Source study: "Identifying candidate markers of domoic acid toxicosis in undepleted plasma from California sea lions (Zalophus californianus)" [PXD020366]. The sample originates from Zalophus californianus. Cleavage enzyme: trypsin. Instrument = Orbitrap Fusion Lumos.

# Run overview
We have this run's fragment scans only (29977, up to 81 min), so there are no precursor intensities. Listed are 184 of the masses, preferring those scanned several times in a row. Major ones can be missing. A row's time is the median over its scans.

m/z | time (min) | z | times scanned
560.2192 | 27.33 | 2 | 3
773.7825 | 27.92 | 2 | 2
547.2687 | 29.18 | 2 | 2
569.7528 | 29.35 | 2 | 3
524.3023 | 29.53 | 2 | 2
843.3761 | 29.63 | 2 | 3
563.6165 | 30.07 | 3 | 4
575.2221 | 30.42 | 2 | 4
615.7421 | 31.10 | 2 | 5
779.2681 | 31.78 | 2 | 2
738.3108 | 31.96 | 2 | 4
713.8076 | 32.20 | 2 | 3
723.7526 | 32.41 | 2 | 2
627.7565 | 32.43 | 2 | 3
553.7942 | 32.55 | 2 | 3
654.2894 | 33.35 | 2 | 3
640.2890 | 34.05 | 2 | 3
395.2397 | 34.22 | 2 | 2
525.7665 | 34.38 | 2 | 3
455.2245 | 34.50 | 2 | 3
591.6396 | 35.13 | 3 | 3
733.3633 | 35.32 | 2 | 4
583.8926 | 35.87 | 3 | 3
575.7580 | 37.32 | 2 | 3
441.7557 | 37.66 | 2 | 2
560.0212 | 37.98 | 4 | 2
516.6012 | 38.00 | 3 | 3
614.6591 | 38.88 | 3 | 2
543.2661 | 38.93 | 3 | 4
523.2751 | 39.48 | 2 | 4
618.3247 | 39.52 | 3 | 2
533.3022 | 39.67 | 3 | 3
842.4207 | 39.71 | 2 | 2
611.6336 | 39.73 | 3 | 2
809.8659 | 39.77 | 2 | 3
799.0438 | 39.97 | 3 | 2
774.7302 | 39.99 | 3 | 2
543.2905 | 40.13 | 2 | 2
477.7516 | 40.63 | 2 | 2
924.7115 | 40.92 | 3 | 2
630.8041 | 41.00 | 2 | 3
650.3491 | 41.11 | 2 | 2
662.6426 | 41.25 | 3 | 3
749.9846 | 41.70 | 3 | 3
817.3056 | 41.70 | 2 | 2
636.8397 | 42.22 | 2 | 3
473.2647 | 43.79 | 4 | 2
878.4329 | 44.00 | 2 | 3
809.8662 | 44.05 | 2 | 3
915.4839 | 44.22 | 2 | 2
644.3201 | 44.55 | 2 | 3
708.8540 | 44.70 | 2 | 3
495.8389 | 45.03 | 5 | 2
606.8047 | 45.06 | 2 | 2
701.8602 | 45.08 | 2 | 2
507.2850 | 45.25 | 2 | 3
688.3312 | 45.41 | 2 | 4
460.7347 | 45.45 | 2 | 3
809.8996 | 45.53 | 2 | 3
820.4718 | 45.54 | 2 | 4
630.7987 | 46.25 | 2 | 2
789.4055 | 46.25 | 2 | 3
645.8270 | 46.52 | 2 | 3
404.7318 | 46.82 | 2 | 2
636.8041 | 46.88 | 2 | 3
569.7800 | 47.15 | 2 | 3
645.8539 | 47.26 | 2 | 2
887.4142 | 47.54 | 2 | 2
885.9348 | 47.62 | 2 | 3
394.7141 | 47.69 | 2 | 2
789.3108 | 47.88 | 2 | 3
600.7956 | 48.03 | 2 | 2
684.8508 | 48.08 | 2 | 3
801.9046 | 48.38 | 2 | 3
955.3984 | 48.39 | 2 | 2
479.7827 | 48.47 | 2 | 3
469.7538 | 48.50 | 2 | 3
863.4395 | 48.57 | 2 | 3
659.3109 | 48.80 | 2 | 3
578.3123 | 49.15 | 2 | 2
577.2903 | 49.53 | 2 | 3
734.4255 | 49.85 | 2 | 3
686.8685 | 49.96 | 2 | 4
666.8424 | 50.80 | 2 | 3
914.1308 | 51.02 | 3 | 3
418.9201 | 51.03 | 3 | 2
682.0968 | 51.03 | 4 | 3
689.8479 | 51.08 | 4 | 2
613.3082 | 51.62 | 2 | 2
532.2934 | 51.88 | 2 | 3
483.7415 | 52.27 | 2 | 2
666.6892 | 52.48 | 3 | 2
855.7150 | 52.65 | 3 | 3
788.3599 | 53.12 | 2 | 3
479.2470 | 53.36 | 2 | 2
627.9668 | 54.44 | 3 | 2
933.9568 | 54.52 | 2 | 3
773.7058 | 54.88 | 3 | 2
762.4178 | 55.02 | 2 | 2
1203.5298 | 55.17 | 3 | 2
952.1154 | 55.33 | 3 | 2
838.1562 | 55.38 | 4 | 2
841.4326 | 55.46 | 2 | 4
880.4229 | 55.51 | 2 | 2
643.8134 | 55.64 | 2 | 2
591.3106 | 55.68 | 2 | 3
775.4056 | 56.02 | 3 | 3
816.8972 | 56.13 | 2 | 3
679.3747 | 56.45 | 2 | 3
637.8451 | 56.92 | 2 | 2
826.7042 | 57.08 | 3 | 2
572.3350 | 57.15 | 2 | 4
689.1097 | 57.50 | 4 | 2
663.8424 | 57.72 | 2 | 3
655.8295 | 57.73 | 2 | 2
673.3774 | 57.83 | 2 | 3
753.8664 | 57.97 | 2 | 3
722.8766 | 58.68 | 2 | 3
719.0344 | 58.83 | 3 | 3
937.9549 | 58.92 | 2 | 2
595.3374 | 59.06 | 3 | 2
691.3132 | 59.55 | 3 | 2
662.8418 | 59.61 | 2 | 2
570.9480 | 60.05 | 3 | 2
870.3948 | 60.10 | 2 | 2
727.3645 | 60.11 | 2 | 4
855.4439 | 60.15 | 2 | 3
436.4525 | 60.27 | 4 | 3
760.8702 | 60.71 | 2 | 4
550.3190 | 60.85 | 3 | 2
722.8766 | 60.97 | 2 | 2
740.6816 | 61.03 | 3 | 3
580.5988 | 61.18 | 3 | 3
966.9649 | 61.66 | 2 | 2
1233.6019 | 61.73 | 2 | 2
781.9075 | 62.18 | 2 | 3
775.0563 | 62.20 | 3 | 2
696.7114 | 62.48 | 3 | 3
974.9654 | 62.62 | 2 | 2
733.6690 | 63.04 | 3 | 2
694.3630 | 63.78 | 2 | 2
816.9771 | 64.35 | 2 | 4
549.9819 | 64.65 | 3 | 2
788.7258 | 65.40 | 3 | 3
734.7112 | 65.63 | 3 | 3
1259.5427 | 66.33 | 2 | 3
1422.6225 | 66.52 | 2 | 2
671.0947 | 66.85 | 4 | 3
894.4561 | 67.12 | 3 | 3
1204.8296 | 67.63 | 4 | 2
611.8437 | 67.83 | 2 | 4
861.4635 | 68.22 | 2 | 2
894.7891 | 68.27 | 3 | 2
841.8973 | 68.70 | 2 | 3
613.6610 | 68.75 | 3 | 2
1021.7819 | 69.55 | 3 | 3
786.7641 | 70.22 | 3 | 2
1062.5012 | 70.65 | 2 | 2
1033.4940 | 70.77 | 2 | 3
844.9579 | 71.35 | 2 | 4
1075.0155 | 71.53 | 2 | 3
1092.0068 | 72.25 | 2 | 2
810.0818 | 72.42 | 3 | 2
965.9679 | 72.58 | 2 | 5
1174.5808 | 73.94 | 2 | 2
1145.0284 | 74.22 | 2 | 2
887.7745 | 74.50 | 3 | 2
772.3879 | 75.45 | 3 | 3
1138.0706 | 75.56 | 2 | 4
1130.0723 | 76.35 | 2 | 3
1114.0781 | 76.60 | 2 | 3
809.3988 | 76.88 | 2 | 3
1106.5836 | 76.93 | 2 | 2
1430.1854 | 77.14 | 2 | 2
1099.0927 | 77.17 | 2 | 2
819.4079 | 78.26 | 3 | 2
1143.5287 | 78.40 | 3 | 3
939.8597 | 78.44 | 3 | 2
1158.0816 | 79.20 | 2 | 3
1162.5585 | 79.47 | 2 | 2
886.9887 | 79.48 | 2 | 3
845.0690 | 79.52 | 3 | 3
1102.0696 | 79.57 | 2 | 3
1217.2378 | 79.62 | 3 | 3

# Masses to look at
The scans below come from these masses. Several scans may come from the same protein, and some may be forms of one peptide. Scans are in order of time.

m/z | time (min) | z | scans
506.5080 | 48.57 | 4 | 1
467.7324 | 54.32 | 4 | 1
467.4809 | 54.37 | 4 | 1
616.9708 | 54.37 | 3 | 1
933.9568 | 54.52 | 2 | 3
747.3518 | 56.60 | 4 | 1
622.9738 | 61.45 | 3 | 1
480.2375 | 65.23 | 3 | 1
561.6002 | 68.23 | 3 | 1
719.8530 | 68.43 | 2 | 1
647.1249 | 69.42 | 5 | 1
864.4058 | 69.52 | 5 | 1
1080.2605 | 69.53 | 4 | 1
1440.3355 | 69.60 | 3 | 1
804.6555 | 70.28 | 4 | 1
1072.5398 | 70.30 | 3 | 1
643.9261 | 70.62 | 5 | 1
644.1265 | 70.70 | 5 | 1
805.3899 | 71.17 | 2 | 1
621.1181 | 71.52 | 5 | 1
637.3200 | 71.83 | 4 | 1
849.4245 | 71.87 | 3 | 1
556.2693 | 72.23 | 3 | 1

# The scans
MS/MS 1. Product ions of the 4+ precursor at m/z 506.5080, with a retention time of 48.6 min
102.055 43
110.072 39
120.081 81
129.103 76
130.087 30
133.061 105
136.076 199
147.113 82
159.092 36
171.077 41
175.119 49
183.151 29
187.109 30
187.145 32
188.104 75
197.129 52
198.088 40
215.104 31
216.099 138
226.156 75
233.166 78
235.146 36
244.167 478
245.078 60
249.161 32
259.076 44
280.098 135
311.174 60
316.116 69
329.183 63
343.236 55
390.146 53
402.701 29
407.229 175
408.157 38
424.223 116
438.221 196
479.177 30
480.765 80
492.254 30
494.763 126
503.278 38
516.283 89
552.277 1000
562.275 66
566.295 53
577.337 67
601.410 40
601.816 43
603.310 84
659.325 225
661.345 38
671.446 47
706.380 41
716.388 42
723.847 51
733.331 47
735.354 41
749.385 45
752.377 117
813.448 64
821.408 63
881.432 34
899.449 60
Explained peaks: {"y1 +K": 147.113, "y2 +P": 244.167, "y3 +V": 343.236, "y5 +AY": 577.337, "y6 +E": 706.380, "y7 +D": 821.408, "b6^2": 402.701, "b7^2 +A": 438.221, "b8^2 +L": 494.763, "b9^2 +D": 552.277, "b10^2 +V": 601.816, "b11^2 +D": 659.325, "b12^2 +E": 723.847, "y1-18": 129.103, "y1-17": 130.087, "y2-18": 226.156, "b15-18^2": 881.432, "int(DV-28)": 187.109, "int(VP)": 197.129, "int(DV)": 215.104, "int(DE)": 245.078, "int(DEA)": 316.116, "int(DEAY)": 479.177, "Imm-E": 102.055, "Imm-F": 120.081, "Imm-Y": 136.076}
Sequence: RRPC[Carbamidomethyl]FSALDVDEAYVPK
Assignment confidence: 99%
Protein: Albumin (ALB, A0A6J2DJK1)

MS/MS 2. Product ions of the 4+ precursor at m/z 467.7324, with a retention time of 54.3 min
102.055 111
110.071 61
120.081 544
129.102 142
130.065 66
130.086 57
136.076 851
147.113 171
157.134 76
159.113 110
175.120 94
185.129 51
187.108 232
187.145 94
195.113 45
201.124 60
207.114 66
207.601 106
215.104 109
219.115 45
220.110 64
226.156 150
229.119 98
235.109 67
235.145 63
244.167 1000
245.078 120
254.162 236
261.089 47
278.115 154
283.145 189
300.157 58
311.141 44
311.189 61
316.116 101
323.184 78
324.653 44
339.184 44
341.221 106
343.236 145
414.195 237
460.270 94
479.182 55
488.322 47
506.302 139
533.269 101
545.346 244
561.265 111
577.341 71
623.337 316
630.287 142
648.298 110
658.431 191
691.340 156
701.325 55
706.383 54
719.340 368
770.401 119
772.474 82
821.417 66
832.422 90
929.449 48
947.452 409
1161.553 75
Explained peaks: {"y1 +K": 147.113, "y2 +P": 244.167, "y3 +V": 343.236, "y4 +Y": 506.302, "y5 +A": 577.341, "y6 +E": 706.383, "y7 +D": 821.417, "b2 +RP": 254.162, "b3 +C[Carbamidomethyl]": 414.195, "b3^2": 207.601, "b4 +F": 561.265, "b5 +S": 648.298, "b5^2": 324.653, "b6 +A": 719.340, "b7 +L": 832.422, "b8 +D": 947.452, "b10 +VD": 1161.553, "y1-18": 129.102, "y1-17": 130.086, "y2-18": 226.156, "b5-18": 630.287, "b6-18": 701.325, "b8-18": 929.449, "a4": 533.269, "a6": 691.340, "int(AL-28)": 157.134, "int(AL)": 185.129, "int(DV-28)": 187.108, "int(LD-28)": 201.124, "int(FS-28)": 207.114, "int(DV)": 215.104, "int(LD)": 229.119, "int(FS)": 235.109, "int(DE)": 245.078, "int(ALD)": 300.157, "int(DEA)": 316.116, "int(DEAY)": 479.182, "Imm-E": 102.055, "Imm-F": 120.081, "Imm-Y": 136.076}
Sequence: RPC[Carbamidomethyl]FSALDVDEAYVPK isolated at M+1
Assignment confidence: 99%
Protein: Albumin (ALB, A0A6J2DJK1)

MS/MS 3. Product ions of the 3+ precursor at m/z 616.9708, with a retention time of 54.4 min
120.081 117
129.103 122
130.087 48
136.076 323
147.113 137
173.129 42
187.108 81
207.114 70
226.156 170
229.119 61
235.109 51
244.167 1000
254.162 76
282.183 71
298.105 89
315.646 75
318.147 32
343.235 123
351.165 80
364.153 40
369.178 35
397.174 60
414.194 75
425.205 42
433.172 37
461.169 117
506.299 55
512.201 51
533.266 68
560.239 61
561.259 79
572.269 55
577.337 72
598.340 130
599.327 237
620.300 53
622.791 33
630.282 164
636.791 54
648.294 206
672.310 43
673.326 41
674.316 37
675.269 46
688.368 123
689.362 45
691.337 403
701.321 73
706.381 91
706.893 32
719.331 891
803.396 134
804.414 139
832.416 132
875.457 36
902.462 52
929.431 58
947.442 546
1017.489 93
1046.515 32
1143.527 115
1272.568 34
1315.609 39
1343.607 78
Explained peaks: nothing assigned
Sequence: none found

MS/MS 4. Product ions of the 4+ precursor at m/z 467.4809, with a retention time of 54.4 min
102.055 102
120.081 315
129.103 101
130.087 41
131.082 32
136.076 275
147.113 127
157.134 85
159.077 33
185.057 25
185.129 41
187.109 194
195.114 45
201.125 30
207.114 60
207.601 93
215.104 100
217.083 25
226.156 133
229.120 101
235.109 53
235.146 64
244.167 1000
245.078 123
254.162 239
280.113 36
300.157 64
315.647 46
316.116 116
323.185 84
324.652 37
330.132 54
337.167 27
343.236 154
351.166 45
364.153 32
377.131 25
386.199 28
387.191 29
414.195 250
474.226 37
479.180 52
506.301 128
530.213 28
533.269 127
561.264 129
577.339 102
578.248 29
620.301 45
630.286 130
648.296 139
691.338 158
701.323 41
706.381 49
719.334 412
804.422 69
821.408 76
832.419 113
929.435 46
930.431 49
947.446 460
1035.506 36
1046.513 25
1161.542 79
Relative to scan 1, this peptide measures about 156.11 Da lighter. Shared peaks include that scan's y1, y2, y3, y5, y6 and y7. Shifted by that mass, divided by the ion's charge: that scan's b6^2 to 324.652 (b5^2 here), b9^2 to 474.226 (b8^2 here).
Explained peaks: {"y1 +K": 147.113, "y2 +P": 244.167, "y3 +V": 343.236, "y4 +Y": 506.301, "y5 +A": 577.339, "y6 +E": 706.381, "y7 +D": 821.408, "y9 +DV": 1035.506, "b2 +RP": 254.162, "b3 +C[Carbamidomethyl]": 414.195, "b3^2": 207.601, "b4 +F": 561.264, "b5 +S": 648.296, "b5^2": 324.652, "b6 +A": 719.334, "b7 +L": 832.419, "b8 +D": 947.446, "b8^2": 474.226, "b9 +V": 1046.513, "b10 +D": 1161.542, "y1-18": 129.103, "y1-17": 130.087, "y2-18": 226.156, "b5-18": 630.286, "b5-18^2": 315.647, "b6-18": 701.323, "b6-18^2": 351.166, "b8-18": 929.435, "a3": 386.199, "a4": 533.269, "a5": 620.301, "a6": 691.338, "a7": 804.422, "int(SA-28)": 131.082, "int(AL-28)": 157.134, "int(SA)": 159.077, "int(AL)": 185.129, "int(DV-28)": 187.109, "int(LD-28)": 201.125, "int(FS-28)": 207.114, "int(DV)": 215.104, "int(DE-28)": 217.083, "int(LD)": 229.120, "int(FS)": 235.109, "int(DE)": 245.078, "int(ALD)": 300.157, "int(DEA)": 316.116, "int(DVD)": 330.132, "int(EAY)": 364.153, "int(SALD)": 387.191, "int(DEAY)": 479.180, "Imm-E": 102.055, "Imm-F": 120.081, "Imm-Y": 136.076, "b8-18 isotope": 930.431}
Sequence: RPC[Carbamidomethyl]FSALDVDEAYVPK
Assignment confidence: 99%
Protein: Albumin (ALB, A0A6J2DJK1)

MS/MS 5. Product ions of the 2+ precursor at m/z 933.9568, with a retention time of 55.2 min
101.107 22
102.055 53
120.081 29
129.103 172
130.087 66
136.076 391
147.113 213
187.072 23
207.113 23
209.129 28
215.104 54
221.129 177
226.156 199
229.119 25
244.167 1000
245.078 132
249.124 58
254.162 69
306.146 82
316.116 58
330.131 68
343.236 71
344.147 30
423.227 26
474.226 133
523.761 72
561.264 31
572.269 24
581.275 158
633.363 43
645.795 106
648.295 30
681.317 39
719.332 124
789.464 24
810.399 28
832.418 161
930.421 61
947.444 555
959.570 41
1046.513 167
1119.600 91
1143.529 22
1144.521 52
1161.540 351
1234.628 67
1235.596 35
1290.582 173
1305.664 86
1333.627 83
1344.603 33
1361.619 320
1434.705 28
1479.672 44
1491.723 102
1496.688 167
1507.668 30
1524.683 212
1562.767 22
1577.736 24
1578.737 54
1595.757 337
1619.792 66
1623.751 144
The same neutral mass as scan 4, at another charge. The peaks in common include that scan's b7, b8, b8^2, b9, b10, y1, y2 and y3.
Explained peaks: {"y1 +K": 147.113, "y2 +P": 244.167, "y3 +V": 343.236, "b2 +RP": 254.162, "b4 +C[Carbamidomethyl]F": 561.264, "b5 +S": 648.295, "b6 +A": 719.332, "b7 +L": 832.418, "b8 +D": 947.444, "b8^2": 474.226, "b9 +V": 1046.513, "b9^2": 523.761, "b10 +D": 1161.540, "b10^2": 581.275, "b11 +E": 1290.582, "b11^2": 645.795, "b12 +A": 1361.619, "b12^2": 681.317, "b13 +Y": 1524.683, "b14 +V": 1623.751, "y1-18": 129.103, "y1-17": 130.087, "y2-18": 226.156, "y14-18": 1595.757, "b8-17": 930.421, "b10-18": 1143.529, "b10-17": 1144.521, "b10-18^2": 572.269, "b12-17": 1344.603, "b13-17": 1507.668, "a12": 1333.627, "a13": 1496.688, "int(DV)": 215.104, "int(LD)": 229.119, "int(DE)": 245.078, "int(FSA)": 306.146, "int(DEA)": 316.116, "int(DVD)": 330.131, "int(VDE)": 344.147, "Imm-K": 101.107, "Imm-E": 102.055, "Imm-F": 120.081, "Imm-Y": 136.076}
Sequence: RPC[Carbamidomethyl]FSALDVDEAYVPK
Assignment confidence: 99%
Protein: Albumin (ALB, A0A6J2DJK1)

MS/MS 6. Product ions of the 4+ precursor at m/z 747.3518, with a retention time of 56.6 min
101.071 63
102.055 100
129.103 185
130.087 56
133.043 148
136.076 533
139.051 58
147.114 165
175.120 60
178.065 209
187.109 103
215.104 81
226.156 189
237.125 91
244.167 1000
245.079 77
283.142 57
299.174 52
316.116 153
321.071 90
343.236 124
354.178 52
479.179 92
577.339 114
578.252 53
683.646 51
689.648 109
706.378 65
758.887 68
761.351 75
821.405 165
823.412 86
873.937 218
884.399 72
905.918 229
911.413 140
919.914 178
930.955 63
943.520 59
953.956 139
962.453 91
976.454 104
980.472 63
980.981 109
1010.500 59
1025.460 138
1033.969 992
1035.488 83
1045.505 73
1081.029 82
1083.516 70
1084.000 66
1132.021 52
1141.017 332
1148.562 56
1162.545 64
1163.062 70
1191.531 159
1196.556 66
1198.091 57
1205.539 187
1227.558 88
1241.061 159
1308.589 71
Against scan 1, this peptide measures about 963.38 Da heavier. The peaks in common include scan 1's y1, y2, y3, y5, y6 and y7. Moved by the same mass, divided by the ion's charge: scan 1's b6^2 to 884.399 (b14^2 here), b7^2 to 919.914 (b15^2 here), b8^2 to 976.454 (b16^2 here), b9^2 to 1033.969 (b17^2 here), b10^2 to 1083.516 (b18^2 here).
Explained peaks: {"y1 +K": 147.114, "y2 +P": 244.167, "y3 +V": 343.236, "y5 +AY": 577.339, "y6 +E": 706.378, "y7 +D": 821.405, "b2 +C[Carbamidomethyl]C[Carbamidomethyl]": 321.071, "b14^2": 884.399, "b15^2 +A": 919.914, "b16^2 +L": 976.454, "b17^2 +D": 1033.969, "b17^3": 689.648, "b18^2 +V": 1083.516, "b19^2 +D": 1141.017, "b20^2 +E": 1205.539, "b21^2 +A": 1241.061, "y1-18": 129.103, "y1-17": 130.087, "y2-18": 226.156, "b17-17^2": 1025.460, "b19-18^2": 1132.021, "a1": 133.043, "int(DV-28)": 187.109, "int(DV)": 215.104, "int(DE)": 245.079, "int(DEA)": 316.116, "int(DEAY)": 479.179, "Imm-E": 102.055, "Imm-Y": 136.076}
Sequence: C[Carbamidomethyl]C[Carbamidomethyl]TESLVNRRPC[Carbamidomethyl]FSALDVDEAYVPK
Assignment confidence: 99%
Protein: Albumin (ALB, A0A6J2DJK1)

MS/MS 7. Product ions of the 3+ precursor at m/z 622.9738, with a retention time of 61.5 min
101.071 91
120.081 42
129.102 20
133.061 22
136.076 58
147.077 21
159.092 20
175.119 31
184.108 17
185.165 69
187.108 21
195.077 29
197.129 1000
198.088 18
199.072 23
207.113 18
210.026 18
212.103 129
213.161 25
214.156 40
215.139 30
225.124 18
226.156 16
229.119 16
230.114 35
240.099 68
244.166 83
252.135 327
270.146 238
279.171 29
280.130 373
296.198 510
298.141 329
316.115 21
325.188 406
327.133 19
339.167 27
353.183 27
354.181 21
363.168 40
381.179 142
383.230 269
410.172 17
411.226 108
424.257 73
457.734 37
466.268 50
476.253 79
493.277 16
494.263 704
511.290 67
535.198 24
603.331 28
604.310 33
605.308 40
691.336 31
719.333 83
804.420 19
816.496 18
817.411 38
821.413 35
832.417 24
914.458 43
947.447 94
Same neutral mass as scan 5, in a different charge state, but 6 min later. The peaks in common include that scan's b6, b7, b8 and y2.
Explained peaks: {"y2 +PK": 244.166, "y7": 821.413, "b6": 719.333, "b7 +L": 832.417, "b8 +D": 947.447, "y1-18": 129.102, "y2-18": 226.156, "a6": 691.336, "a7": 804.420, "Imm-F": 120.081, "Imm-Y": 136.076}
Sequence: RPC[Carbamidomethyl]FSALDVDEAYVPK
Assignment confidence: 90%
Protein: Albumin (ALB, A0A6J2DJK1)

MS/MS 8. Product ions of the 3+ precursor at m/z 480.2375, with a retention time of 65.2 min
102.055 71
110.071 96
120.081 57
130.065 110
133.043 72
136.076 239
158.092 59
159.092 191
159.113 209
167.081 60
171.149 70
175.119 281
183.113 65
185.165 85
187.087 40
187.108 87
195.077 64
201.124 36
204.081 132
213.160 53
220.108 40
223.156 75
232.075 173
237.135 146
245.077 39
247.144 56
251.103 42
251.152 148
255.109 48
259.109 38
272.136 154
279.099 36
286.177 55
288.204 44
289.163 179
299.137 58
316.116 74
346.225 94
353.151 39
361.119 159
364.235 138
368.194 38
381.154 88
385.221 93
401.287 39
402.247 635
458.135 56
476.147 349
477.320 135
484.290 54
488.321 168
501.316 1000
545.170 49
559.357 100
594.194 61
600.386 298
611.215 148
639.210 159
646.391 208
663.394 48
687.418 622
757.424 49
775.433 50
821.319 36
Explained peaks: {"y1 +R": 175.119, "y2 +N": 289.163, "y3 +L": 402.247, "y4 +V": 501.316, "y5 +V": 600.386, "y6 +S": 687.418, "b2 +C[Carbamidomethyl]A": 232.075, "b3 +E": 361.119, "b4 +D": 476.147, "b5 +Y": 639.210, "y1-17": 158.092, "y2-17": 272.136, "y3-17": 385.221, "y4-17": 484.290, "b4-18": 458.135, "b7-18": 821.319, "a1": 133.043, "a2": 204.081, "a5": 611.215, "int(SV-28)": 159.113, "int(LS-18)": 183.113, "int(VL-28)": 185.165, "int(SV)": 187.108, "int(LS)": 201.124, "int(VL)": 213.160, "int(ED)": 245.077, "int(DY-28)": 251.103, "int(DY)": 279.099, "int(SVV)": 286.177, "int(AED)": 316.116, "Imm-E": 102.055, "Imm-Y": 136.076}
Sequence: C[Carbamidomethyl]AEDYLSVVLNR
Assignment confidence: 99%
Protein: Albumin (ALB, A0A6J2DJK1)

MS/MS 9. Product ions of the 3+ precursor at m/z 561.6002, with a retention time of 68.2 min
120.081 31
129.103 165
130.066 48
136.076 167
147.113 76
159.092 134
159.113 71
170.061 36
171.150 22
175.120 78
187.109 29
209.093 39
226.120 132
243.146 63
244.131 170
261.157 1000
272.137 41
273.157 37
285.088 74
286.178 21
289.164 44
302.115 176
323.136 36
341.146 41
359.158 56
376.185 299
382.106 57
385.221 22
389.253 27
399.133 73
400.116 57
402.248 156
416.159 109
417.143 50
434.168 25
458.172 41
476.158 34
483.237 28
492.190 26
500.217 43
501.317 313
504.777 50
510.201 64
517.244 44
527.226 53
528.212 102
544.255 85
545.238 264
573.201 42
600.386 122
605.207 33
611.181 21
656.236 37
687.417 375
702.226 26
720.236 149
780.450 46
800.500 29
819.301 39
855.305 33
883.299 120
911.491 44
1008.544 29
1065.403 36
Compared with scan 8, the neutral mass is about 244.09 Da heavier. The peaks in common include scan 8's y1, y2, y3, y4, y5 and y6. Shifted by that mass: that scan's b3 to 605.207 (b5 here), b4 to 720.236 (b6 here), b5 to 883.299 (b7 here).
Explained peaks: {"y1 +R": 175.120, "y2 +N": 289.164, "y3 +L": 402.248, "y4 +V": 501.317, "y5 +V": 600.386, "y6 +S": 687.417, "y7 +L": 800.500, "b5": 605.207, "b6 +D": 720.236, "b7 +Y": 883.299, "y2-17": 272.137, "y3-17": 385.221, "b6-64": 656.236, "b6-18": 702.226, "b7-64": 819.301, "b9-18": 1065.403, "a7": 855.305, "int(SVV)": 286.178, "int(PC[Carbamidomethyl]AE)": 458.172, "int(PC[Carbamidomethyl]AED)": 573.201, "Imm-Y": 136.076}
Sequence: M[Oxidation]PC[Carbamidomethyl]AEDYLSVVLNR
Assignment confidence: 99%
Protein: Albumin (ALB, A0A6J2DJK1)

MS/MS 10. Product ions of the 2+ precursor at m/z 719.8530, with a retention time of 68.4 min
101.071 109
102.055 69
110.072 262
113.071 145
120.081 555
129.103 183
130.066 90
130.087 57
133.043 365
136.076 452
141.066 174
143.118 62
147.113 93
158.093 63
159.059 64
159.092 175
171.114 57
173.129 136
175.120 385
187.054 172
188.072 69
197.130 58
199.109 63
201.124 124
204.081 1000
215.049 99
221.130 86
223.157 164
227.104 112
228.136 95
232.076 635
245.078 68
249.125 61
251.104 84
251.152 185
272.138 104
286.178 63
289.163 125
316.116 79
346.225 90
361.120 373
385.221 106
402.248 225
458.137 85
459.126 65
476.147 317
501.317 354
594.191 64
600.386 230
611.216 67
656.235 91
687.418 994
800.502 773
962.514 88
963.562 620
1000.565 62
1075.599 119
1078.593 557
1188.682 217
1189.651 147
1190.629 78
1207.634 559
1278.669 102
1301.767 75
The same neutral mass as scan 8, in a different charge state, but 3 min later. Recurring here: that scan's b3, b4, y1, y2, y3, y4, y5 and y6.
Explained peaks: {"y1 +R": 175.120, "y2 +N": 289.163, "y3 +L": 402.248, "y4 +V": 501.317, "y5 +V": 600.386, "y6 +S": 687.418, "y7 +L": 800.502, "y8 +Y": 963.562, "y9 +D": 1078.593, "y10 +E": 1207.634, "y11 +A": 1278.669, "b2 +C[Carbamidomethyl]A": 232.076, "b3 +E": 361.120, "b4 +D": 476.147, "y1-17": 158.093, "y2-17": 272.138, "y3-17": 385.221, "b4-18": 458.137, "a1": 133.043, "a2": 204.081, "int(LS-28)": 173.129, "int(LS)": 201.124, "int(LN)": 228.136, "int(ED)": 245.078, "int(SVV)": 286.178, "int(AED)": 316.116, "Imm-E": 102.055, "Imm-Y": 136.076}
Sequence: C[Carbamidomethyl]AEDYLSVVLNR
Assignment confidence: 99%
Protein: Albumin (ALB, A0A6J2DJK1)

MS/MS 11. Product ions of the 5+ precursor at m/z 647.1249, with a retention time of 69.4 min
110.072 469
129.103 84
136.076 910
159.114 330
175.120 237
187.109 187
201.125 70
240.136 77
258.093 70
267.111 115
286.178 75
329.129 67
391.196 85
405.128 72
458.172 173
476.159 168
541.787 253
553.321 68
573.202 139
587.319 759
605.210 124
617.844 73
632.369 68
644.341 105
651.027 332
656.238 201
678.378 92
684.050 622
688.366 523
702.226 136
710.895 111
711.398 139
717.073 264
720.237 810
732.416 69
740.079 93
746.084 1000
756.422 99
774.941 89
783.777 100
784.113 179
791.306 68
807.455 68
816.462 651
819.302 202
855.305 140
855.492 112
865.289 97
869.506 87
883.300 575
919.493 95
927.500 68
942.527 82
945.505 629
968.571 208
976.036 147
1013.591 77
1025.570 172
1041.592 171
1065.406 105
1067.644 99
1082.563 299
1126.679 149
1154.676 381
Compared with scan 9, this peptide measures about 1548.81 Da heavier. Shared peaks include that scan's b5, b6, b7 and y1.
Explained peaks: {"y1 +R": 175.120, "y3 +SE": 391.196, "y5 +PV": 587.319, "y6 +T": 688.366, "y7 +K": 816.462, "y8 +E": 945.505, "y9 +H": 1082.563, "y9^2": 541.787, "y15^2": 919.493, "y16^2 +L": 976.036, "y16^3": 651.027, "y17^2 +V": 1025.570, "y17^3": 684.050, "y18^3 +V": 717.073, "y19^3 +S": 746.084, "y20^3 +L": 783.777, "b3 +M[Oxidation]PC[Carbamidomethyl]": 405.128, "b5 +AE": 605.210, "b6 +D": 720.237, "b7 +Y": 883.300, "y8-18": 927.500, "b6-64": 656.238, "b6-18": 702.226, "b7-64": 819.302, "b7-18": 865.289, "b9-18": 1065.406, "a7": 855.305, "int(SV-28)": 159.114, "int(SV)": 187.109, "int(LS)": 201.125, "int(PC[Carbamidomethyl])": 258.093, "int(HE)": 267.111, "int(SVV)": 286.178, "int(PC[Carbamidomethyl]A)": 329.129, "int(PC[Carbamidomethyl]AE)": 458.172, "int(PC[Carbamidomethyl]AED)": 573.202, "Imm-H": 110.072, "Imm-Y": 136.076, "y20^3 isotope": 784.113}
Sequence: M[Oxidation]PC[Carbamidomethyl]AEDYLSVVLNRLC[Carbamidomethyl]VLHEKTPVSER
Assignment confidence: 98%
Protein: Albumin (ALB, A0A6J2DJK1)

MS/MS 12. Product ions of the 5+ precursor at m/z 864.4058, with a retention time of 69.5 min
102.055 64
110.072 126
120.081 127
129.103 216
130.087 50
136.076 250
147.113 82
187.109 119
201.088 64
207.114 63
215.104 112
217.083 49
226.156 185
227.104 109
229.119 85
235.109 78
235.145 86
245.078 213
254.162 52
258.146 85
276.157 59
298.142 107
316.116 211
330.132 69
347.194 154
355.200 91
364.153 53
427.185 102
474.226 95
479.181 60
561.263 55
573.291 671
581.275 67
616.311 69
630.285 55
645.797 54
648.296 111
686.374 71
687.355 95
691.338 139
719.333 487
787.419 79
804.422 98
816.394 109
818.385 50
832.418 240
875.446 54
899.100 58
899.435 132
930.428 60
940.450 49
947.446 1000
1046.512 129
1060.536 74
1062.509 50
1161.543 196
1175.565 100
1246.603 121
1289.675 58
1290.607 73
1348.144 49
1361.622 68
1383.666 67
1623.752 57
Compared with scan 7, this peptide measures about 2451.09 Da heavier. Shared peaks include scan 7's b6, b7 and b8.
Explained peaks: {"y1 +K": 147.113, "y2 +E": 276.157, "y3 +A": 347.194, "y5 +PE": 573.291, "y6 +L": 686.374, "y7 +T": 787.419, "y9 +LC[Carbamidomethyl]": 1060.536, "y10 +D": 1175.565, "y11 +A": 1246.603, "y12 +H": 1383.666, "y14^2 +TF": 816.394, "y16^2 +TF": 940.450, "y23^2": 1348.144, "y23^3": 899.100, "b2 +RP": 254.162, "b4 +C[Carbamidomethyl]F": 561.263, "b5 +S": 648.296, "b6 +A": 719.333, "b7 +L": 832.418, "b8 +D": 947.446, "b8^2": 474.226, "b9 +V": 1046.512, "b10 +D": 1161.543, "b10^2": 581.275, "b11^2 +E": 645.797, "b12 +A": 1361.622, "b14 +YV": 1623.752, "y1-18": 129.103, "y1-17": 130.087, "y2-18": 258.146, "y22-18^2": 1290.607, "b5-18": 630.285, "b8-17": 930.428, "a6": 691.338, "a7": 804.422, "int(DV-28)": 187.109, "int(EA)": 201.088, "int(FS-28)": 207.114, "int(DV)": 215.104, "int(DE-28)": 217.083, "int(PK)": 226.156, "int(PE)": 227.104, "int(LD)": 229.119, "int(FS)": 235.109, "int(DE)": 245.078, "int(PEA)": 298.142, "int(DEA)": 316.116, "int(DVD)": 330.132, "int(PKE)": 355.200, "int(EAY)": 364.153, "int(PEAE)": 427.185, "int(DEAY)": 479.181, "int(PKEFN)": 616.311, "Imm-E": 102.055, "Imm-H": 110.072, "Imm-F": 120.081, "Imm-Y": 136.076, "y23^3 isotope": 899.435}
Sequence: RPC[Carbamidomethyl]FSALDVDEAYVPKEFNAETFTFHADLC[Carbamidomethyl]TLPEAEK
Assignment confidence: 98%
Protein: Albumin (ALB, A0A6J2DJK1)

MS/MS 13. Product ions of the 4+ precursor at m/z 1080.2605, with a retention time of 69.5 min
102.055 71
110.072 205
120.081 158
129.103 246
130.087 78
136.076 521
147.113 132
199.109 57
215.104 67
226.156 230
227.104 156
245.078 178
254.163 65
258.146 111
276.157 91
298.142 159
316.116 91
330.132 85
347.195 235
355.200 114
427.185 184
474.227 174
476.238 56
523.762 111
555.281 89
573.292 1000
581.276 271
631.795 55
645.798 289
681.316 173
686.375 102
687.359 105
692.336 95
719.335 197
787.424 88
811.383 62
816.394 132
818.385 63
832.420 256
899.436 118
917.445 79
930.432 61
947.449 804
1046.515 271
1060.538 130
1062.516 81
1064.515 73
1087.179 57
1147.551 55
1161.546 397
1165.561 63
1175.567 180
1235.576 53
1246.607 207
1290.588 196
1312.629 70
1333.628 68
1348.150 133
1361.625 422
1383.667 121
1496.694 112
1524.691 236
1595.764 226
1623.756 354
The same neutral mass as scan 12, at another charge and at about the same time. Shared peaks include scan 12's y6, y7, y9, y10, y11, y12, y14^2 and y23^2.
Explained peaks: {"y1 +K": 147.113, "y2 +E": 276.157, "y3 +A": 347.195, "y4 +E": 476.238, "y5 +P": 573.292, "y6 +L": 686.375, "y7 +T": 787.424, "y9 +LC[Carbamidomethyl]": 1060.538, "y10 +D": 1175.567, "y11 +A": 1246.607, "y12 +H": 1383.667, "y12^2": 692.336, "y14^2 +TF": 816.394, "y21^2": 1235.576, "y23^2 +PK": 1348.150, "b2 +RP": 254.163, "b6": 719.335, "b7 +L": 832.420, "b8 +D": 947.449, "b8^2": 474.227, "b9 +V": 1046.515, "b9^2": 523.762, "b10 +D": 1161.546, "b10^2": 581.276, "b11 +E": 1290.588, "b11^2": 645.798, "b12 +A": 1361.625, "b12^2": 681.316, "b13 +Y": 1524.691, "b14 +V": 1623.756, "y1-18": 129.103, "y1-17": 130.087, "y2-18": 258.146, "y5-18": 555.281, "a12": 1333.628, "a13": 1496.694, "a14": 1595.764, "int(PE-28)": 199.109, "int(DV)": 215.104, "int(PK)": 226.156, "int(PE)": 227.104, "int(DE)": 245.078, "int(PEA)": 298.142, "int(DEA)": 316.116, "int(DVD)": 330.132, "int(PKE)": 355.200, "int(PEAE)": 427.185, "Imm-E": 102.055, "Imm-H": 110.072, "Imm-F": 120.081, "Imm-Y": 136.076}
Sequence: RPC[Carbamidomethyl]FSALDVDEAYVPKEFNAETFTFHADLC[Carbamidomethyl]TLPEAEK
Assignment confidence: 98%
Protein: Albumin (ALB, A0A6J2DJK1)

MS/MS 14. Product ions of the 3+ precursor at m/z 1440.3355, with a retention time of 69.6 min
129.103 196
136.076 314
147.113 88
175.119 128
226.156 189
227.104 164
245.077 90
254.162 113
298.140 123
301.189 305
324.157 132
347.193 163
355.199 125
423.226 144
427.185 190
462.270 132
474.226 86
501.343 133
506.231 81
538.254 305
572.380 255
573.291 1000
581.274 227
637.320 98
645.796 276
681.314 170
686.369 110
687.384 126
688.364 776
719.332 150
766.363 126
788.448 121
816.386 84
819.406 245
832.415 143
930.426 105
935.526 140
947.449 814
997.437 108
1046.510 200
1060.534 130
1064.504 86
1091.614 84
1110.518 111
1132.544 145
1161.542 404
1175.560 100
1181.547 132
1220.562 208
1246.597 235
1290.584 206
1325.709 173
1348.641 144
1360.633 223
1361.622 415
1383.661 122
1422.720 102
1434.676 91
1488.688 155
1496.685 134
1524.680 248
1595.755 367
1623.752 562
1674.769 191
Compared with scan 13, the neutral mass is about 0.97 Da heavier. Shared peaks include that scan's y3, y5, y6, y9, y10, y11, y12 and y14^2. Shifted by that mass, divided by the ion's charge: that scan's y23^2 to 1348.641.
Explained peaks: {"y1 +K": 147.113, "y3 +AE": 347.193, "y5 +PE": 573.291, "y6 +L": 686.369, "y9 +LC[Carbamidomethyl]T": 1060.534, "y10 +D": 1175.560, "y11 +A": 1246.597, "y12 +H": 1383.661, "y14^2 +TF": 816.386, "y23^2": 1348.641, "b2 +RP": 254.162, "b6": 719.332, "b7 +L": 832.415, "b8 +D": 947.449, "b8^2": 474.226, "b9 +V": 1046.510, "b10 +D": 1161.542, "b10^2": 581.274, "b11 +E": 1290.584, "b11^2": 645.796, "b12 +A": 1361.622, "b12^2": 681.314, "b13 +Y": 1524.680, "b14 +V": 1623.752, "b21^2": 1220.562, "y1-18": 129.103, "b8-17": 930.426, "a13": 1496.685, "a14": 1595.755, "precursor-17^3": 1434.676, "int(PK)": 226.156, "int(PE)": 227.104, "int(DE)": 245.077, "int(PEA)": 298.140, "int(PKE)": 355.199, "int(PEAE)": 427.185, "Imm-Y": 136.076}
Sequence: RPC[Carbamidomethyl]FSALDVDEAYVPKEFN[Deamidated]AETFTFHADLC[Carbamidomethyl]TLPEAEK
Assignment confidence: 90%
Protein: Albumin (ALB, A0A6J2DJK1)

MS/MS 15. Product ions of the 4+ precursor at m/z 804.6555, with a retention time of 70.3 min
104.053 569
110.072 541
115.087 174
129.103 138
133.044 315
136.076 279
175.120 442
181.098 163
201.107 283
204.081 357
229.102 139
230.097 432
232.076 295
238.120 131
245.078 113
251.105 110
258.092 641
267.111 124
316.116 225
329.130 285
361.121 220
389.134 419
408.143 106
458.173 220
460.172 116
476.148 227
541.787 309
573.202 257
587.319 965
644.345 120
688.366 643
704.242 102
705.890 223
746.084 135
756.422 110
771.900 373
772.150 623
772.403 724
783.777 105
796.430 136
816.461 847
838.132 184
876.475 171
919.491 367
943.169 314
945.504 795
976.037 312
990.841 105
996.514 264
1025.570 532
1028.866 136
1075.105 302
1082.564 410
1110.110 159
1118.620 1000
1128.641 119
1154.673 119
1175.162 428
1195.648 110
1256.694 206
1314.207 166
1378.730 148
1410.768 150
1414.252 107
Against scan 11, this peptide measures about 16.00 Da lighter. Recurring here: scan 11's y8, y9, y9^2, y15^2, y16^2, y17^2, y19^3 and y20^3. Shifted by that mass: that scan's b3 to 389.134, b6 to 704.242.
Explained peaks: {"y1 +R": 175.120, "y5": 587.319, "y6 +T": 688.366, "y7 +K": 816.461, "y8 +E": 945.504, "y9 +H": 1082.564, "y9^2": 541.787, "y10 +L": 1195.648, "y15^2": 919.491, "y16^2 +L": 976.037, "y17^2 +V": 1025.570, "y18^2 +V": 1075.105, "y19^2 +S": 1118.620, "y19^3": 746.084, "y20^2 +L": 1175.162, "y20^3": 783.777, "y21^2 +Y": 1256.694, "y21^3": 838.132, "y22^2 +D": 1314.207, "y22^3": 876.475, "y23^2 +E": 1378.730, "y24^2 +A": 1414.252, "y24^3": 943.169, "y25^3 +C[Carbamidomethyl]": 996.514, "y26^3 +P": 1028.866, "y26^4": 771.900, "b2 +MP": 229.102, "b3 +C[Carbamidomethyl]": 389.134, "b4 +A": 460.172, "b6 +ED": 704.242, "y19-17^2": 1110.110, "a2": 201.107, "int(C[Carbamidomethyl]A-28)": 204.081, "int(PC[Carbamidomethyl]-28)": 230.097, "int(C[Carbamidomethyl]A)": 232.076, "int(ED)": 245.078, "int(PC[Carbamidomethyl])": 258.092, "int(HE)": 267.111, "int(AED)": 316.116, "int(PC[Carbamidomethyl]A)": 329.130, "int(C[Carbamidomethyl]AE)": 361.121, "int(EDY)": 408.143, "int(PC[Carbamidomethyl]AE)": 458.173, "int(C[Carbamidomethyl]AED)": 476.148, "int(PC[Carbamidomethyl]AED)": 573.202, "Imm-M": 104.053, "Imm-H": 110.072, "Imm-C(cam)": 133.044, "Imm-Y": 136.076, "y26^4 isotope": 772.150, "y26^4 2nd isotope": 772.403}
Sequence: MPC[Carbamidomethyl]AEDYLSVVLNRLC[Carbamidomethyl]VLHEKTPVSER
Assignment confidence: 99%
Protein: Albumin (ALB, A0A6J2DJK1)

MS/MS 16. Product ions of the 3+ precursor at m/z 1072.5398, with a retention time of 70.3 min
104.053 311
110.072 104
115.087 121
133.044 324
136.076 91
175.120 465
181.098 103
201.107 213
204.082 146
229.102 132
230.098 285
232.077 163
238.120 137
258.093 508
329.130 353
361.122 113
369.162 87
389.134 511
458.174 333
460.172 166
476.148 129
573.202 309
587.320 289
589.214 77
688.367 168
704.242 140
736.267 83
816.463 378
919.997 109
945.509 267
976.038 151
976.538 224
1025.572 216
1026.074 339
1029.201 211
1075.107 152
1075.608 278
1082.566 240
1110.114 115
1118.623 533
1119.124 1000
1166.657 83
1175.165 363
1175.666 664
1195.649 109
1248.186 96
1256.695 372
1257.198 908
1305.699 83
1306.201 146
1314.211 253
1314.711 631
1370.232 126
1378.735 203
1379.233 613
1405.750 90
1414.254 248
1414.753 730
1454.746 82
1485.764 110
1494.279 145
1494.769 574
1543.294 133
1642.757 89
The same neutral mass as scan 15, at another charge and at about the same time. The peaks in common include scan 15's y17^2, y18^2, y19^2, y20^2, y21^2, y22^2, y23^2 and y24^2.
Explained peaks: {"y1 +R": 175.120, "y5": 587.320, "y6 +T": 688.367, "y7 +K": 816.463, "y8 +E": 945.509, "y9 +H": 1082.566, "y10 +L": 1195.649, "y12 +C[Carbamidomethyl]V": 1454.746, "y16^2": 976.038, "y17^2 +V": 1025.572, "y18^2 +V": 1075.107, "y19^2 +S": 1118.623, "y20^2 +L": 1175.165, "y21^2 +Y": 1256.695, "y22^2 +D": 1314.211, "y23^2 +E": 1378.735, "y24^2 +A": 1414.254, "y25^2 +C[Carbamidomethyl]": 1494.279, "b2 +MP": 229.102, "b3 +C[Carbamidomethyl]": 389.134, "b4 +A": 460.172, "b5 +E": 589.214, "b6 +D": 704.242, "y19-17^2": 1110.114, "y20-17^2": 1166.657, "y21-17^2": 1248.186, "y22-17^2": 1305.699, "y23-17^2": 1370.232, "y24-17^2": 1405.750, "y25-17^2": 1485.764, "a2": 201.107, "int(C[Carbamidomethyl]A-28)": 204.082, "int(PC[Carbamidomethyl]-28)": 230.098, "int(C[Carbamidomethyl]A)": 232.077, "int(PC[Carbamidomethyl])": 258.093, "int(PC[Carbamidomethyl]A)": 329.130, "int(C[Carbamidomethyl]AE)": 361.122, "int(PC[Carbamidomethyl]AE)": 458.174, "int(C[Carbamidomethyl]AED)": 476.148, "int(PC[Carbamidomethyl]AED)": 573.202, "int(PC[Carbamidomethyl]AEDY)": 736.267, "Imm-M": 104.053, "Imm-H": 110.072, "Imm-C(cam)": 133.044, "Imm-Y": 136.076, "y16^2 isotope": 976.538, "y17^2 isotope": 1026.074, "y18^2 isotope": 1075.608, "y19^2 isotope": 1119.124, "y20^2 isotope": 1175.666, "y21^2 isotope": 1257.198, "y22-17^2 isotope": 1306.201, "y22^2 isotope": 1314.711, "y23^2 isotope": 1379.233, "y24^2 isotope": 1414.753}
Sequence: MPC[Carbamidomethyl]AEDYLSVVLNRLC[Carbamidomethyl]VLHEKTPVSER
Assignment confidence: 99%
Protein: Albumin (ALB, A0A6J2DJK1)

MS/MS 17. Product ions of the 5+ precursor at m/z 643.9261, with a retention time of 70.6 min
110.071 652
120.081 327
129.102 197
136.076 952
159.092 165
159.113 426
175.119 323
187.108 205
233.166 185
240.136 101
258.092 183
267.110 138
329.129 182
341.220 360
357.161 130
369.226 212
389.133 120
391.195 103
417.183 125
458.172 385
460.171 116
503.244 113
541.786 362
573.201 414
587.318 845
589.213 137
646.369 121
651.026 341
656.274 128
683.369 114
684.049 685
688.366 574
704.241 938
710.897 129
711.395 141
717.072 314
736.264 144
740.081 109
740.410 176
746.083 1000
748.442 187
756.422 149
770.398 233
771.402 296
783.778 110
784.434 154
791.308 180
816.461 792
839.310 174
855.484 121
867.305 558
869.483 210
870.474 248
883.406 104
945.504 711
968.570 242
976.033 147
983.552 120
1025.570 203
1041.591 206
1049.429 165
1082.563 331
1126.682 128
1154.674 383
Same neutral mass as scan 15, in a different charge state and at about the same time. Shared peaks include scan 15's y7, y8, y9, y9^2, y16^2, y17^2, y19^3 and y20^3.
Explained peaks: {"y1 +R": 175.119, "y3 +SE": 391.195, "y5 +PV": 587.318, "y6 +T": 688.366, "y7 +K": 816.461, "y8 +E": 945.504, "y9 +H": 1082.563, "y9^2": 541.786, "y16^2": 976.033, "y16^3": 651.026, "y17^2 +V": 1025.570, "y17^3": 684.049, "y18^3 +V": 717.072, "y19^3 +S": 746.083, "y20^3 +L": 783.778, "b3 +MPC[Carbamidomethyl]": 389.133, "b4 +A": 460.171, "b5 +E": 589.213, "b6 +D": 704.241, "b7 +Y": 867.305, "a7": 839.310, "int(SV-28)": 159.113, "int(SV)": 187.108, "int(PC[Carbamidomethyl])": 258.092, "int(HE)": 267.110, "int(PC[Carbamidomethyl]A)": 329.129, "int(PC[Carbamidomethyl]AE)": 458.172, "int(PC[Carbamidomethyl]AED)": 573.201, "int(PC[Carbamidomethyl]AEDY)": 736.264, "Imm-H": 110.071, "Imm-Y": 136.076}
Sequence: MPC[Carbamidomethyl]AEDYLSVVLNRLC[Carbamidomethyl]VLHEKTPVSER
Assignment confidence: 98%
Protein: Albumin (ALB, A0A6J2DJK1)

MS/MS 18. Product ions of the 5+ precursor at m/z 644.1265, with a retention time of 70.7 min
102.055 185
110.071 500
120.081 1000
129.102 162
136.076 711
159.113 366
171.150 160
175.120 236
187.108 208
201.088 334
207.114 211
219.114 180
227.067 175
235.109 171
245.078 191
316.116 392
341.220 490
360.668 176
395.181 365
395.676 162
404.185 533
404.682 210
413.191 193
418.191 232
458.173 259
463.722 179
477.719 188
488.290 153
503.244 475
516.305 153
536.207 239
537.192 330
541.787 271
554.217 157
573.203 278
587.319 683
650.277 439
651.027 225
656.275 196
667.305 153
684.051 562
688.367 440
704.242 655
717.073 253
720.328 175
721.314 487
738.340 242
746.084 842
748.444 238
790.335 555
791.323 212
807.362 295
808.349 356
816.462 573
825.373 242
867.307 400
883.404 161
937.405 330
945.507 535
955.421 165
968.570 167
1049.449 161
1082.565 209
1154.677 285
Explained peaks: {"y1 +R": 175.120, "y5": 587.319, "y6 +T": 688.367, "y7 +K": 816.462, "y8 +E": 945.507, "y9 +H": 1082.565, "y9^2": 541.787, "y16^3": 651.027, "y17^3 +V": 684.051, "y18^3 +V": 717.073, "y19^3 +S": 746.084, "b6": 704.242, "b7 +Y": 867.307, "int(AED)": 316.116, "int(PC[Carbamidomethyl]AE)": 458.173, "int(PC[Carbamidomethyl]AED)": 573.203, "Imm-E": 102.055, "Imm-H": 110.071, "Imm-Y": 136.076}
Sequence: MPC[Carbamidomethyl]AEDYLSVVLNRLC[Carbamidomethyl]VLHEKTPVSER isolated at M+1
Assignment confidence: 90%
Protein: Albumin (ALB, A0A6J2DJK1)

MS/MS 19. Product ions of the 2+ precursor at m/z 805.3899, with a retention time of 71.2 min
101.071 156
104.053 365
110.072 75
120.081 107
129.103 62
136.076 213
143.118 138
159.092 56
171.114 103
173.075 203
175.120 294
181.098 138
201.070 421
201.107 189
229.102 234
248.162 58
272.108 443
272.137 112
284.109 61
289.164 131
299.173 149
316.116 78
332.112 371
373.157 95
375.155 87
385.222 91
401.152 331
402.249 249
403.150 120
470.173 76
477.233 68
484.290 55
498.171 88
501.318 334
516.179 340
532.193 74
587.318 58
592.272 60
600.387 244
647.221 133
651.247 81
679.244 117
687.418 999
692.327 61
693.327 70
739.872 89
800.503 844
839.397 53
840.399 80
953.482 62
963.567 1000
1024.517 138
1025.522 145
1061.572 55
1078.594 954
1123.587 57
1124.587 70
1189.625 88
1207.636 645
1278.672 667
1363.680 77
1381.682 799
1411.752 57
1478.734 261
Relative to scan 9, the neutral mass is about 73.01 Da lighter. Shared peaks include scan 9's y1, y2, y3, y4, y5, y6 and y7. Shifted by that mass: scan 9's b5 to 532.193, b6 to 647.221.
Explained peaks: {"y1 +R": 175.120, "y2 +N": 289.164, "y3 +L": 402.249, "y4 +V": 501.318, "y5 +V": 600.387, "y6 +S": 687.418, "y7 +L": 800.503, "y8 +Y": 963.567, "y9 +D": 1078.594, "y10 +E": 1207.636, "y11 +A": 1278.672, "y12 +C": 1381.682, "y13 +P": 1478.734, "y13^2": 739.872, "b2 +MP": 229.102, "b3 +C": 332.112, "b4 +A": 403.150, "b5 +E": 532.193, "b6 +D": 647.221, "y2-17": 272.137, "y3-17": 385.222, "y4-17": 484.290, "y9-17": 1061.572, "y10-18": 1189.625, "y12-18": 1363.680, "a2": 201.107, "a4": 375.155, "int(PC-28)": 173.075, "int(PC)": 201.070, "int(PCA)": 272.108, "int(AED)": 316.116, "int(PCAE)": 401.152, "int(PCAED)": 516.179, "int(PCAEDY)": 679.244, "Imm-M": 104.053, "Imm-Y": 136.076}
Sequence: MPCAEDYLSVVLNR
Assignment confidence: 99%
Protein: Albumin (ALB, A0A6J2DJK1)

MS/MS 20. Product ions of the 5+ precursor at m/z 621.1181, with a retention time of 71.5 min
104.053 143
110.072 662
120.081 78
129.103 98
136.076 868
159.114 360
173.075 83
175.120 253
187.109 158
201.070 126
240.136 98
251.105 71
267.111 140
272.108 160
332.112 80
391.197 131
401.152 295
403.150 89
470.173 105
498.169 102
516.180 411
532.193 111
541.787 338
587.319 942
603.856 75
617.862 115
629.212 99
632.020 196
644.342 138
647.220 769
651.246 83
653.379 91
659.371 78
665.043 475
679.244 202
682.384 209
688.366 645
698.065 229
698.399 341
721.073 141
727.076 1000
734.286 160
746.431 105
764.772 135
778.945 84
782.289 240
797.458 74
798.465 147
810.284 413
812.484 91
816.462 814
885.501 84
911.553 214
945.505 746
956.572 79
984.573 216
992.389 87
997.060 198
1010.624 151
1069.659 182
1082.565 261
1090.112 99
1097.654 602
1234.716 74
Relative to scan 15, the neutral mass is about 114.04 Da lighter. Shared peaks include scan 15's y1, y5, y6, y7, y8, y9 and y9^2.
Explained peaks: {"y1 +R": 175.120, "y3 +SE": 391.197, "y5 +PV": 587.319, "y6 +T": 688.366, "y7 +K": 816.462, "y8 +E": 945.505, "y9 +H": 1082.565, "y9^2": 541.787, "y16^3": 632.020, "y17^2 +V": 997.060, "y17^3": 665.043, "y18^3 +V": 698.065, "y19^2 +S": 1090.112, "y19^3": 727.076, "y20^3 +L": 764.772, "b3 +MPC": 332.112, "b4 +A": 403.150, "b5 +E": 532.193, "b6 +D": 647.220, "b7 +Y": 810.284, "b6-18": 629.212, "b9-18": 992.389, "a7": 782.289, "int(SV-28)": 159.114, "int(PC-28)": 173.075, "int(SV)": 187.109, "int(PC)": 201.070, "int(HE)": 267.111, "int(PCA)": 272.108, "int(PCAE)": 401.152, "int(PCAED)": 516.180, "int(PCAEDY)": 679.244, "Imm-M": 104.053, "Imm-H": 110.072, "Imm-Y": 136.076, "y18^3 isotope": 698.399}
Sequence: MPCAEDYLSVVLNRLCVLHEKTPVSER
Assignment confidence: 98%
Protein: Albumin (ALB, A0A6J2DJK1)

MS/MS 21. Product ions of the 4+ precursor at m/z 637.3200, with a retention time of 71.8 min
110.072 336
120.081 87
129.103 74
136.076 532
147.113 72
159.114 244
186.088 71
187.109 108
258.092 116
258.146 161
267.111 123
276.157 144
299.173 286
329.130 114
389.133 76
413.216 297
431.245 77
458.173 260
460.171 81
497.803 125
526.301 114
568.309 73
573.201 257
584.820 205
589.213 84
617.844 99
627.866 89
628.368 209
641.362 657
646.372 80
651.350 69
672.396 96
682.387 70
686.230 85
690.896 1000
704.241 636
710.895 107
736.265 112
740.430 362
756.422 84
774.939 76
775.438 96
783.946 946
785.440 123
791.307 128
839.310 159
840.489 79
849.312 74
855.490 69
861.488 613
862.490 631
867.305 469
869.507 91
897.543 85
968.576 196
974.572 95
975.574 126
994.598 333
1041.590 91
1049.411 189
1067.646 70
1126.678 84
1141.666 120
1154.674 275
Relative to scan 15, the neutral mass is about 669.34 Da lighter. Shared peaks include that scan's b3, b4 and b6. Shifted by that mass, divided by the ion's charge: scan 15's y8 to 276.157 (y2 here), y9 to 413.216 (y3 here), y10 to 526.301 (y4 here), y15^2 to 584.820 (y9^2 here), y16^2 to 641.362 (y10^2 here).
Explained peaks: {"y1 +K": 147.113, "y2 +E": 276.157, "y3 +H": 413.216, "y4 +L": 526.301, "y9^2": 584.820, "y10^2 +L": 641.362, "y11^2 +V": 690.896, "y12^2 +V": 740.430, "y13^2 +S": 783.946, "y14^2 +L": 840.489, "b3 +MPC[Carbamidomethyl]": 389.133, "b4 +A": 460.171, "b5 +E": 589.213, "b6 +D": 704.241, "b7 +Y": 867.305, "y1-18": 129.103, "y2-18": 258.146, "y11-17^2": 682.387, "y13-18^2": 774.939, "y13-17^2": 775.438, "b6-18": 686.230, "b9-18": 1049.411, "a7": 839.310, "int(SV-28)": 159.114, "int(SV)": 187.109, "int(PC[Carbamidomethyl])": 258.092, "int(HE)": 267.111, "int(PC[Carbamidomethyl]A)": 329.130, "int(PC[Carbamidomethyl]AE)": 458.173, "int(PC[Carbamidomethyl]AED)": 573.201, "int(PC[Carbamidomethyl]AEDY)": 736.265, "Imm-H": 110.072, "Imm-Y": 136.076}
Sequence: MPC[Carbamidomethyl]AEDYLSVVLNRLC[Carbamidomethyl]VLHEK
Assignment confidence: 98%
Protein: Albumin (ALB, A0A6J2DJK1)
Likely co-fragmented peptide: QGLLPLLESFR/2 at m/z 636.87, with b2 186.088, b3 299.173, y5 651.350, y7 861.488, y8 974.572

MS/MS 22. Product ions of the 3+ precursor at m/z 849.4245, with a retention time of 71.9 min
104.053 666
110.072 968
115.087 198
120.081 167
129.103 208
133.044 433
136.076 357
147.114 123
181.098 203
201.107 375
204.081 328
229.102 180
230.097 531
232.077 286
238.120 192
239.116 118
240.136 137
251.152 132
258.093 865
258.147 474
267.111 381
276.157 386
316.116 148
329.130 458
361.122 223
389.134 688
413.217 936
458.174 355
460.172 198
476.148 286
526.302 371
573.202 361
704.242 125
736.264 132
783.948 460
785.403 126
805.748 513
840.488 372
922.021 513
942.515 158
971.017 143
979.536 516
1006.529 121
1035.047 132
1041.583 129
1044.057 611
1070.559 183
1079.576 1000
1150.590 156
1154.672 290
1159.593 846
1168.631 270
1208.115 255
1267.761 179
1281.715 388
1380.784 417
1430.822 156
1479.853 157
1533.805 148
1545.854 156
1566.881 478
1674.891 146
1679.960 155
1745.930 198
The same neutral mass as scan 21, at another charge and at about the same time. The peaks in common include scan 21's b4, b6, y1, y2, y3, y4, y13^2 and y14^2.
Explained peaks: {"y1 +K": 147.114, "y2 +E": 276.157, "y3 +H": 413.217, "y4 +L": 526.302, "y6 +C[Carbamidomethyl]V": 785.403, "y9 +NRL": 1168.631, "y10 +L": 1281.715, "y11 +V": 1380.784, "y12 +V": 1479.853, "y13 +S": 1566.881, "y13^2": 783.948, "y14 +L": 1679.960, "y14^2": 840.488, "y15^2 +Y": 922.021, "y16^2 +D": 979.536, "y17^2 +E": 1044.057, "y18^2 +A": 1079.576, "y19^2 +C[Carbamidomethyl]": 1159.593, "y20^2 +P": 1208.115, "y20^3": 805.748, "b2 +MP": 229.102, "b3 +C[Carbamidomethyl]": 389.134, "b4 +A": 460.172, "b6 +ED": 704.242, "y1-18": 129.103, "y2-18": 258.147, "y16-17^2": 971.017, "y17-18^2": 1035.047, "y19-18^2": 1150.590, "a2": 201.107, "int(C[Carbamidomethyl]A-28)": 204.081, "int(PC[Carbamidomethyl]-28)": 230.097, "int(C[Carbamidomethyl]A)": 232.077, "int(HE-28)": 239.116, "int(LH)": 251.152, "int(PC[Carbamidomethyl])": 258.093, "int(HE)": 267.111, "int(AED)": 316.116, "int(PC[Carbamidomethyl]A)": 329.130, "int(C[Carbamidomethyl]AE)": 361.122, "int(PC[Carbamidomethyl]AE)": 458.174, "int(C[Carbamidomethyl]AED)": 476.148, "int(PC[Carbamidomethyl]AED)": 573.202, "int(PC[Carbamidomethyl]AEDY)": 736.264, "Imm-M": 104.053, "Imm-H": 110.072, "Imm-C(cam)": 133.044, "Imm-Y": 136.076}
Sequence: MPC[Carbamidomethyl]AEDYLSVVLNRLC[Carbamidomethyl]VLHEK
Assignment confidence: 99%
Protein: Albumin (ALB, A0A6J2DJK1)

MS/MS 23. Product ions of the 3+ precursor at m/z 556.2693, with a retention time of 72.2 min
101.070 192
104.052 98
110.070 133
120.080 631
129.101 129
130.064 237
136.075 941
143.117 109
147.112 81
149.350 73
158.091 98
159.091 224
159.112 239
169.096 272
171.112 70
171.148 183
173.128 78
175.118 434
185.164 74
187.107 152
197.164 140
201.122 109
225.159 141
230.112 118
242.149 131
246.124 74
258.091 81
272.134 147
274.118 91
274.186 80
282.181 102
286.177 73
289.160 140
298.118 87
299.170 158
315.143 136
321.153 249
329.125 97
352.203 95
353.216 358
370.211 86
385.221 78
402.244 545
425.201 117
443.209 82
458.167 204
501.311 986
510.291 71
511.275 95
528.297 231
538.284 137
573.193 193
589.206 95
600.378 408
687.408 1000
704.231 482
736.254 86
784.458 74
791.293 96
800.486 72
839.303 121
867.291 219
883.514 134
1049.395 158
Relative to scan 19, this peptide measures about 57.02 Da heavier. The peaks in common include that scan's y1, y2, y3, y4, y5, y6 and y7. Shifted by that mass: that scan's b5 to 589.206, b6 to 704.231.
Explained peaks: {"y1 +R": 175.118, "y2 +N": 289.160, "y3 +L": 402.244, "y4 +V": 501.311, "y5 +V": 600.378, "y6 +S": 687.408, "y7 +L": 800.486, "b5": 589.206, "b6 +D": 704.231, "b7 +Y": 867.291, "y1-17": 158.091, "y2-17": 272.134, "y3-17": 385.221, "b9-18": 1049.395, "a7": 839.303, "int(SV-28)": 159.112, "int(SV-18)": 169.096, "int(LS-28)": 173.128, "int(SV)": 187.107, "int(LS)": 201.122, "int(PC[Carbamidomethyl])": 258.091, "int(PC[Carbamidomethyl]A)": 329.125, "int(PC[Carbamidomethyl]AE)": 458.167, "int(PC[Carbamidomethyl]AED)": 573.193, "int(PC[Carbamidomethyl]AEDY)": 736.254, "Imm-M": 104.052, "Imm-Y": 136.075}
Sequence: MPC[Carbamidomethyl]AEDYLSVVLNR
Assignment confidence: 99%
Protein: Albumin (ALB, A0A6J2DJK1)

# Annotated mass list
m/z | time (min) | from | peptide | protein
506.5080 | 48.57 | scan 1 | RRPC[Carbamidomethyl]FSALDVDEAYVPK | ALB
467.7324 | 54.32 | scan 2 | RPC[Carbamidomethyl]FSALDVDEAYVPK isolated at M+1 | ALB
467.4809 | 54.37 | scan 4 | RPC[Carbamidomethyl]FSALDVDEAYVPK | ALB
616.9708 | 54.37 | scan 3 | not assigned | -
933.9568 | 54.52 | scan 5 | RPC[Carbamidomethyl]FSALDVDEAYVPK | ALB
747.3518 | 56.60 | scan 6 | C[Carbamidomethyl]C[Carbamidomethyl]TESLVNRRPC[Carbamidomethyl]FSALDVDEAYVPK | ALB
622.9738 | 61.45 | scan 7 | RPC[Carbamidomethyl]FSALDVDEAYVPK | ALB
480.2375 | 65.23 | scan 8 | C[Carbamidomethyl]AEDYLSVVLNR | ALB
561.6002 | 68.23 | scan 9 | M[Oxidation]PC[Carbamidomethyl]AEDYLSVVLNR | ALB
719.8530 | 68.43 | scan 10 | C[Carbamidomethyl]AEDYLSVVLNR | ALB
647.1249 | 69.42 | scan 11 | M[Oxidation]PC[Carbamidomethyl]AEDYLSVVLNRLC[Carbamidomethyl]VLHEKTPVSER | ALB
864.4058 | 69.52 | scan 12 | RPC[Carbamidomethyl]FSALDVDEAYVPKEFNAETFTFHADLC[Carbamidomethyl]TLPEAEK | ALB
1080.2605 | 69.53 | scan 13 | RPC[Carbamidomethyl]FSALDVDEAYVPKEFNAETFTFHADLC[Carbamidomethyl]TLPEAEK | ALB
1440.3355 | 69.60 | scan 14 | RPC[Carbamidomethyl]FSALDVDEAYVPKEFN[Deamidated]AETFTFHADLC[Carbamidomethyl]TLPEAEK | ALB
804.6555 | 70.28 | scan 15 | MPC[Carbamidomethyl]AEDYLSVVLNRLC[Carbamidomethyl]VLHEKTPVSER | ALB
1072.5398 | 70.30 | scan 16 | MPC[Carbamidomethyl]AEDYLSVVLNRLC[Carbamidomethyl]VLHEKTPVSER | ALB
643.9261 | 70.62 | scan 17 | MPC[Carbamidomethyl]AEDYLSVVLNRLC[Carbamidomethyl]VLHEKTPVSER | ALB
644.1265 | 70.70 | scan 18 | MPC[Carbamidomethyl]AEDYLSVVLNRLC[Carbamidomethyl]VLHEKTPVSER isolated at M+1 | ALB
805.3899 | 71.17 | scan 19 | MPCAEDYLSVVLNR | ALB
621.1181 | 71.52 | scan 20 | MPCAEDYLSVVLNRLCVLHEKTPVSER | ALB
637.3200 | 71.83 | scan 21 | MPC[Carbamidomethyl]AEDYLSVVLNRLC[Carbamidomethyl]VLHEK | ALB
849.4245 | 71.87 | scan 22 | MPC[Carbamidomethyl]AEDYLSVVLNRLC[Carbamidomethyl]VLHEK | ALB
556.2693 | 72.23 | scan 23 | MPC[Carbamidomethyl]AEDYLSVVLNR | ALB

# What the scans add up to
- Scans 1, 2, 4, 5, 6, 7, 8, 9, 10, 11, 12, 13, 14, 15, 16, 17, 18, 19, 20, 21, 22 and 23: 8 peptides of Albumin (ALB, A0A6J2DJK1). These scans cover residues 470-496 and 500-545 of its 608 residues.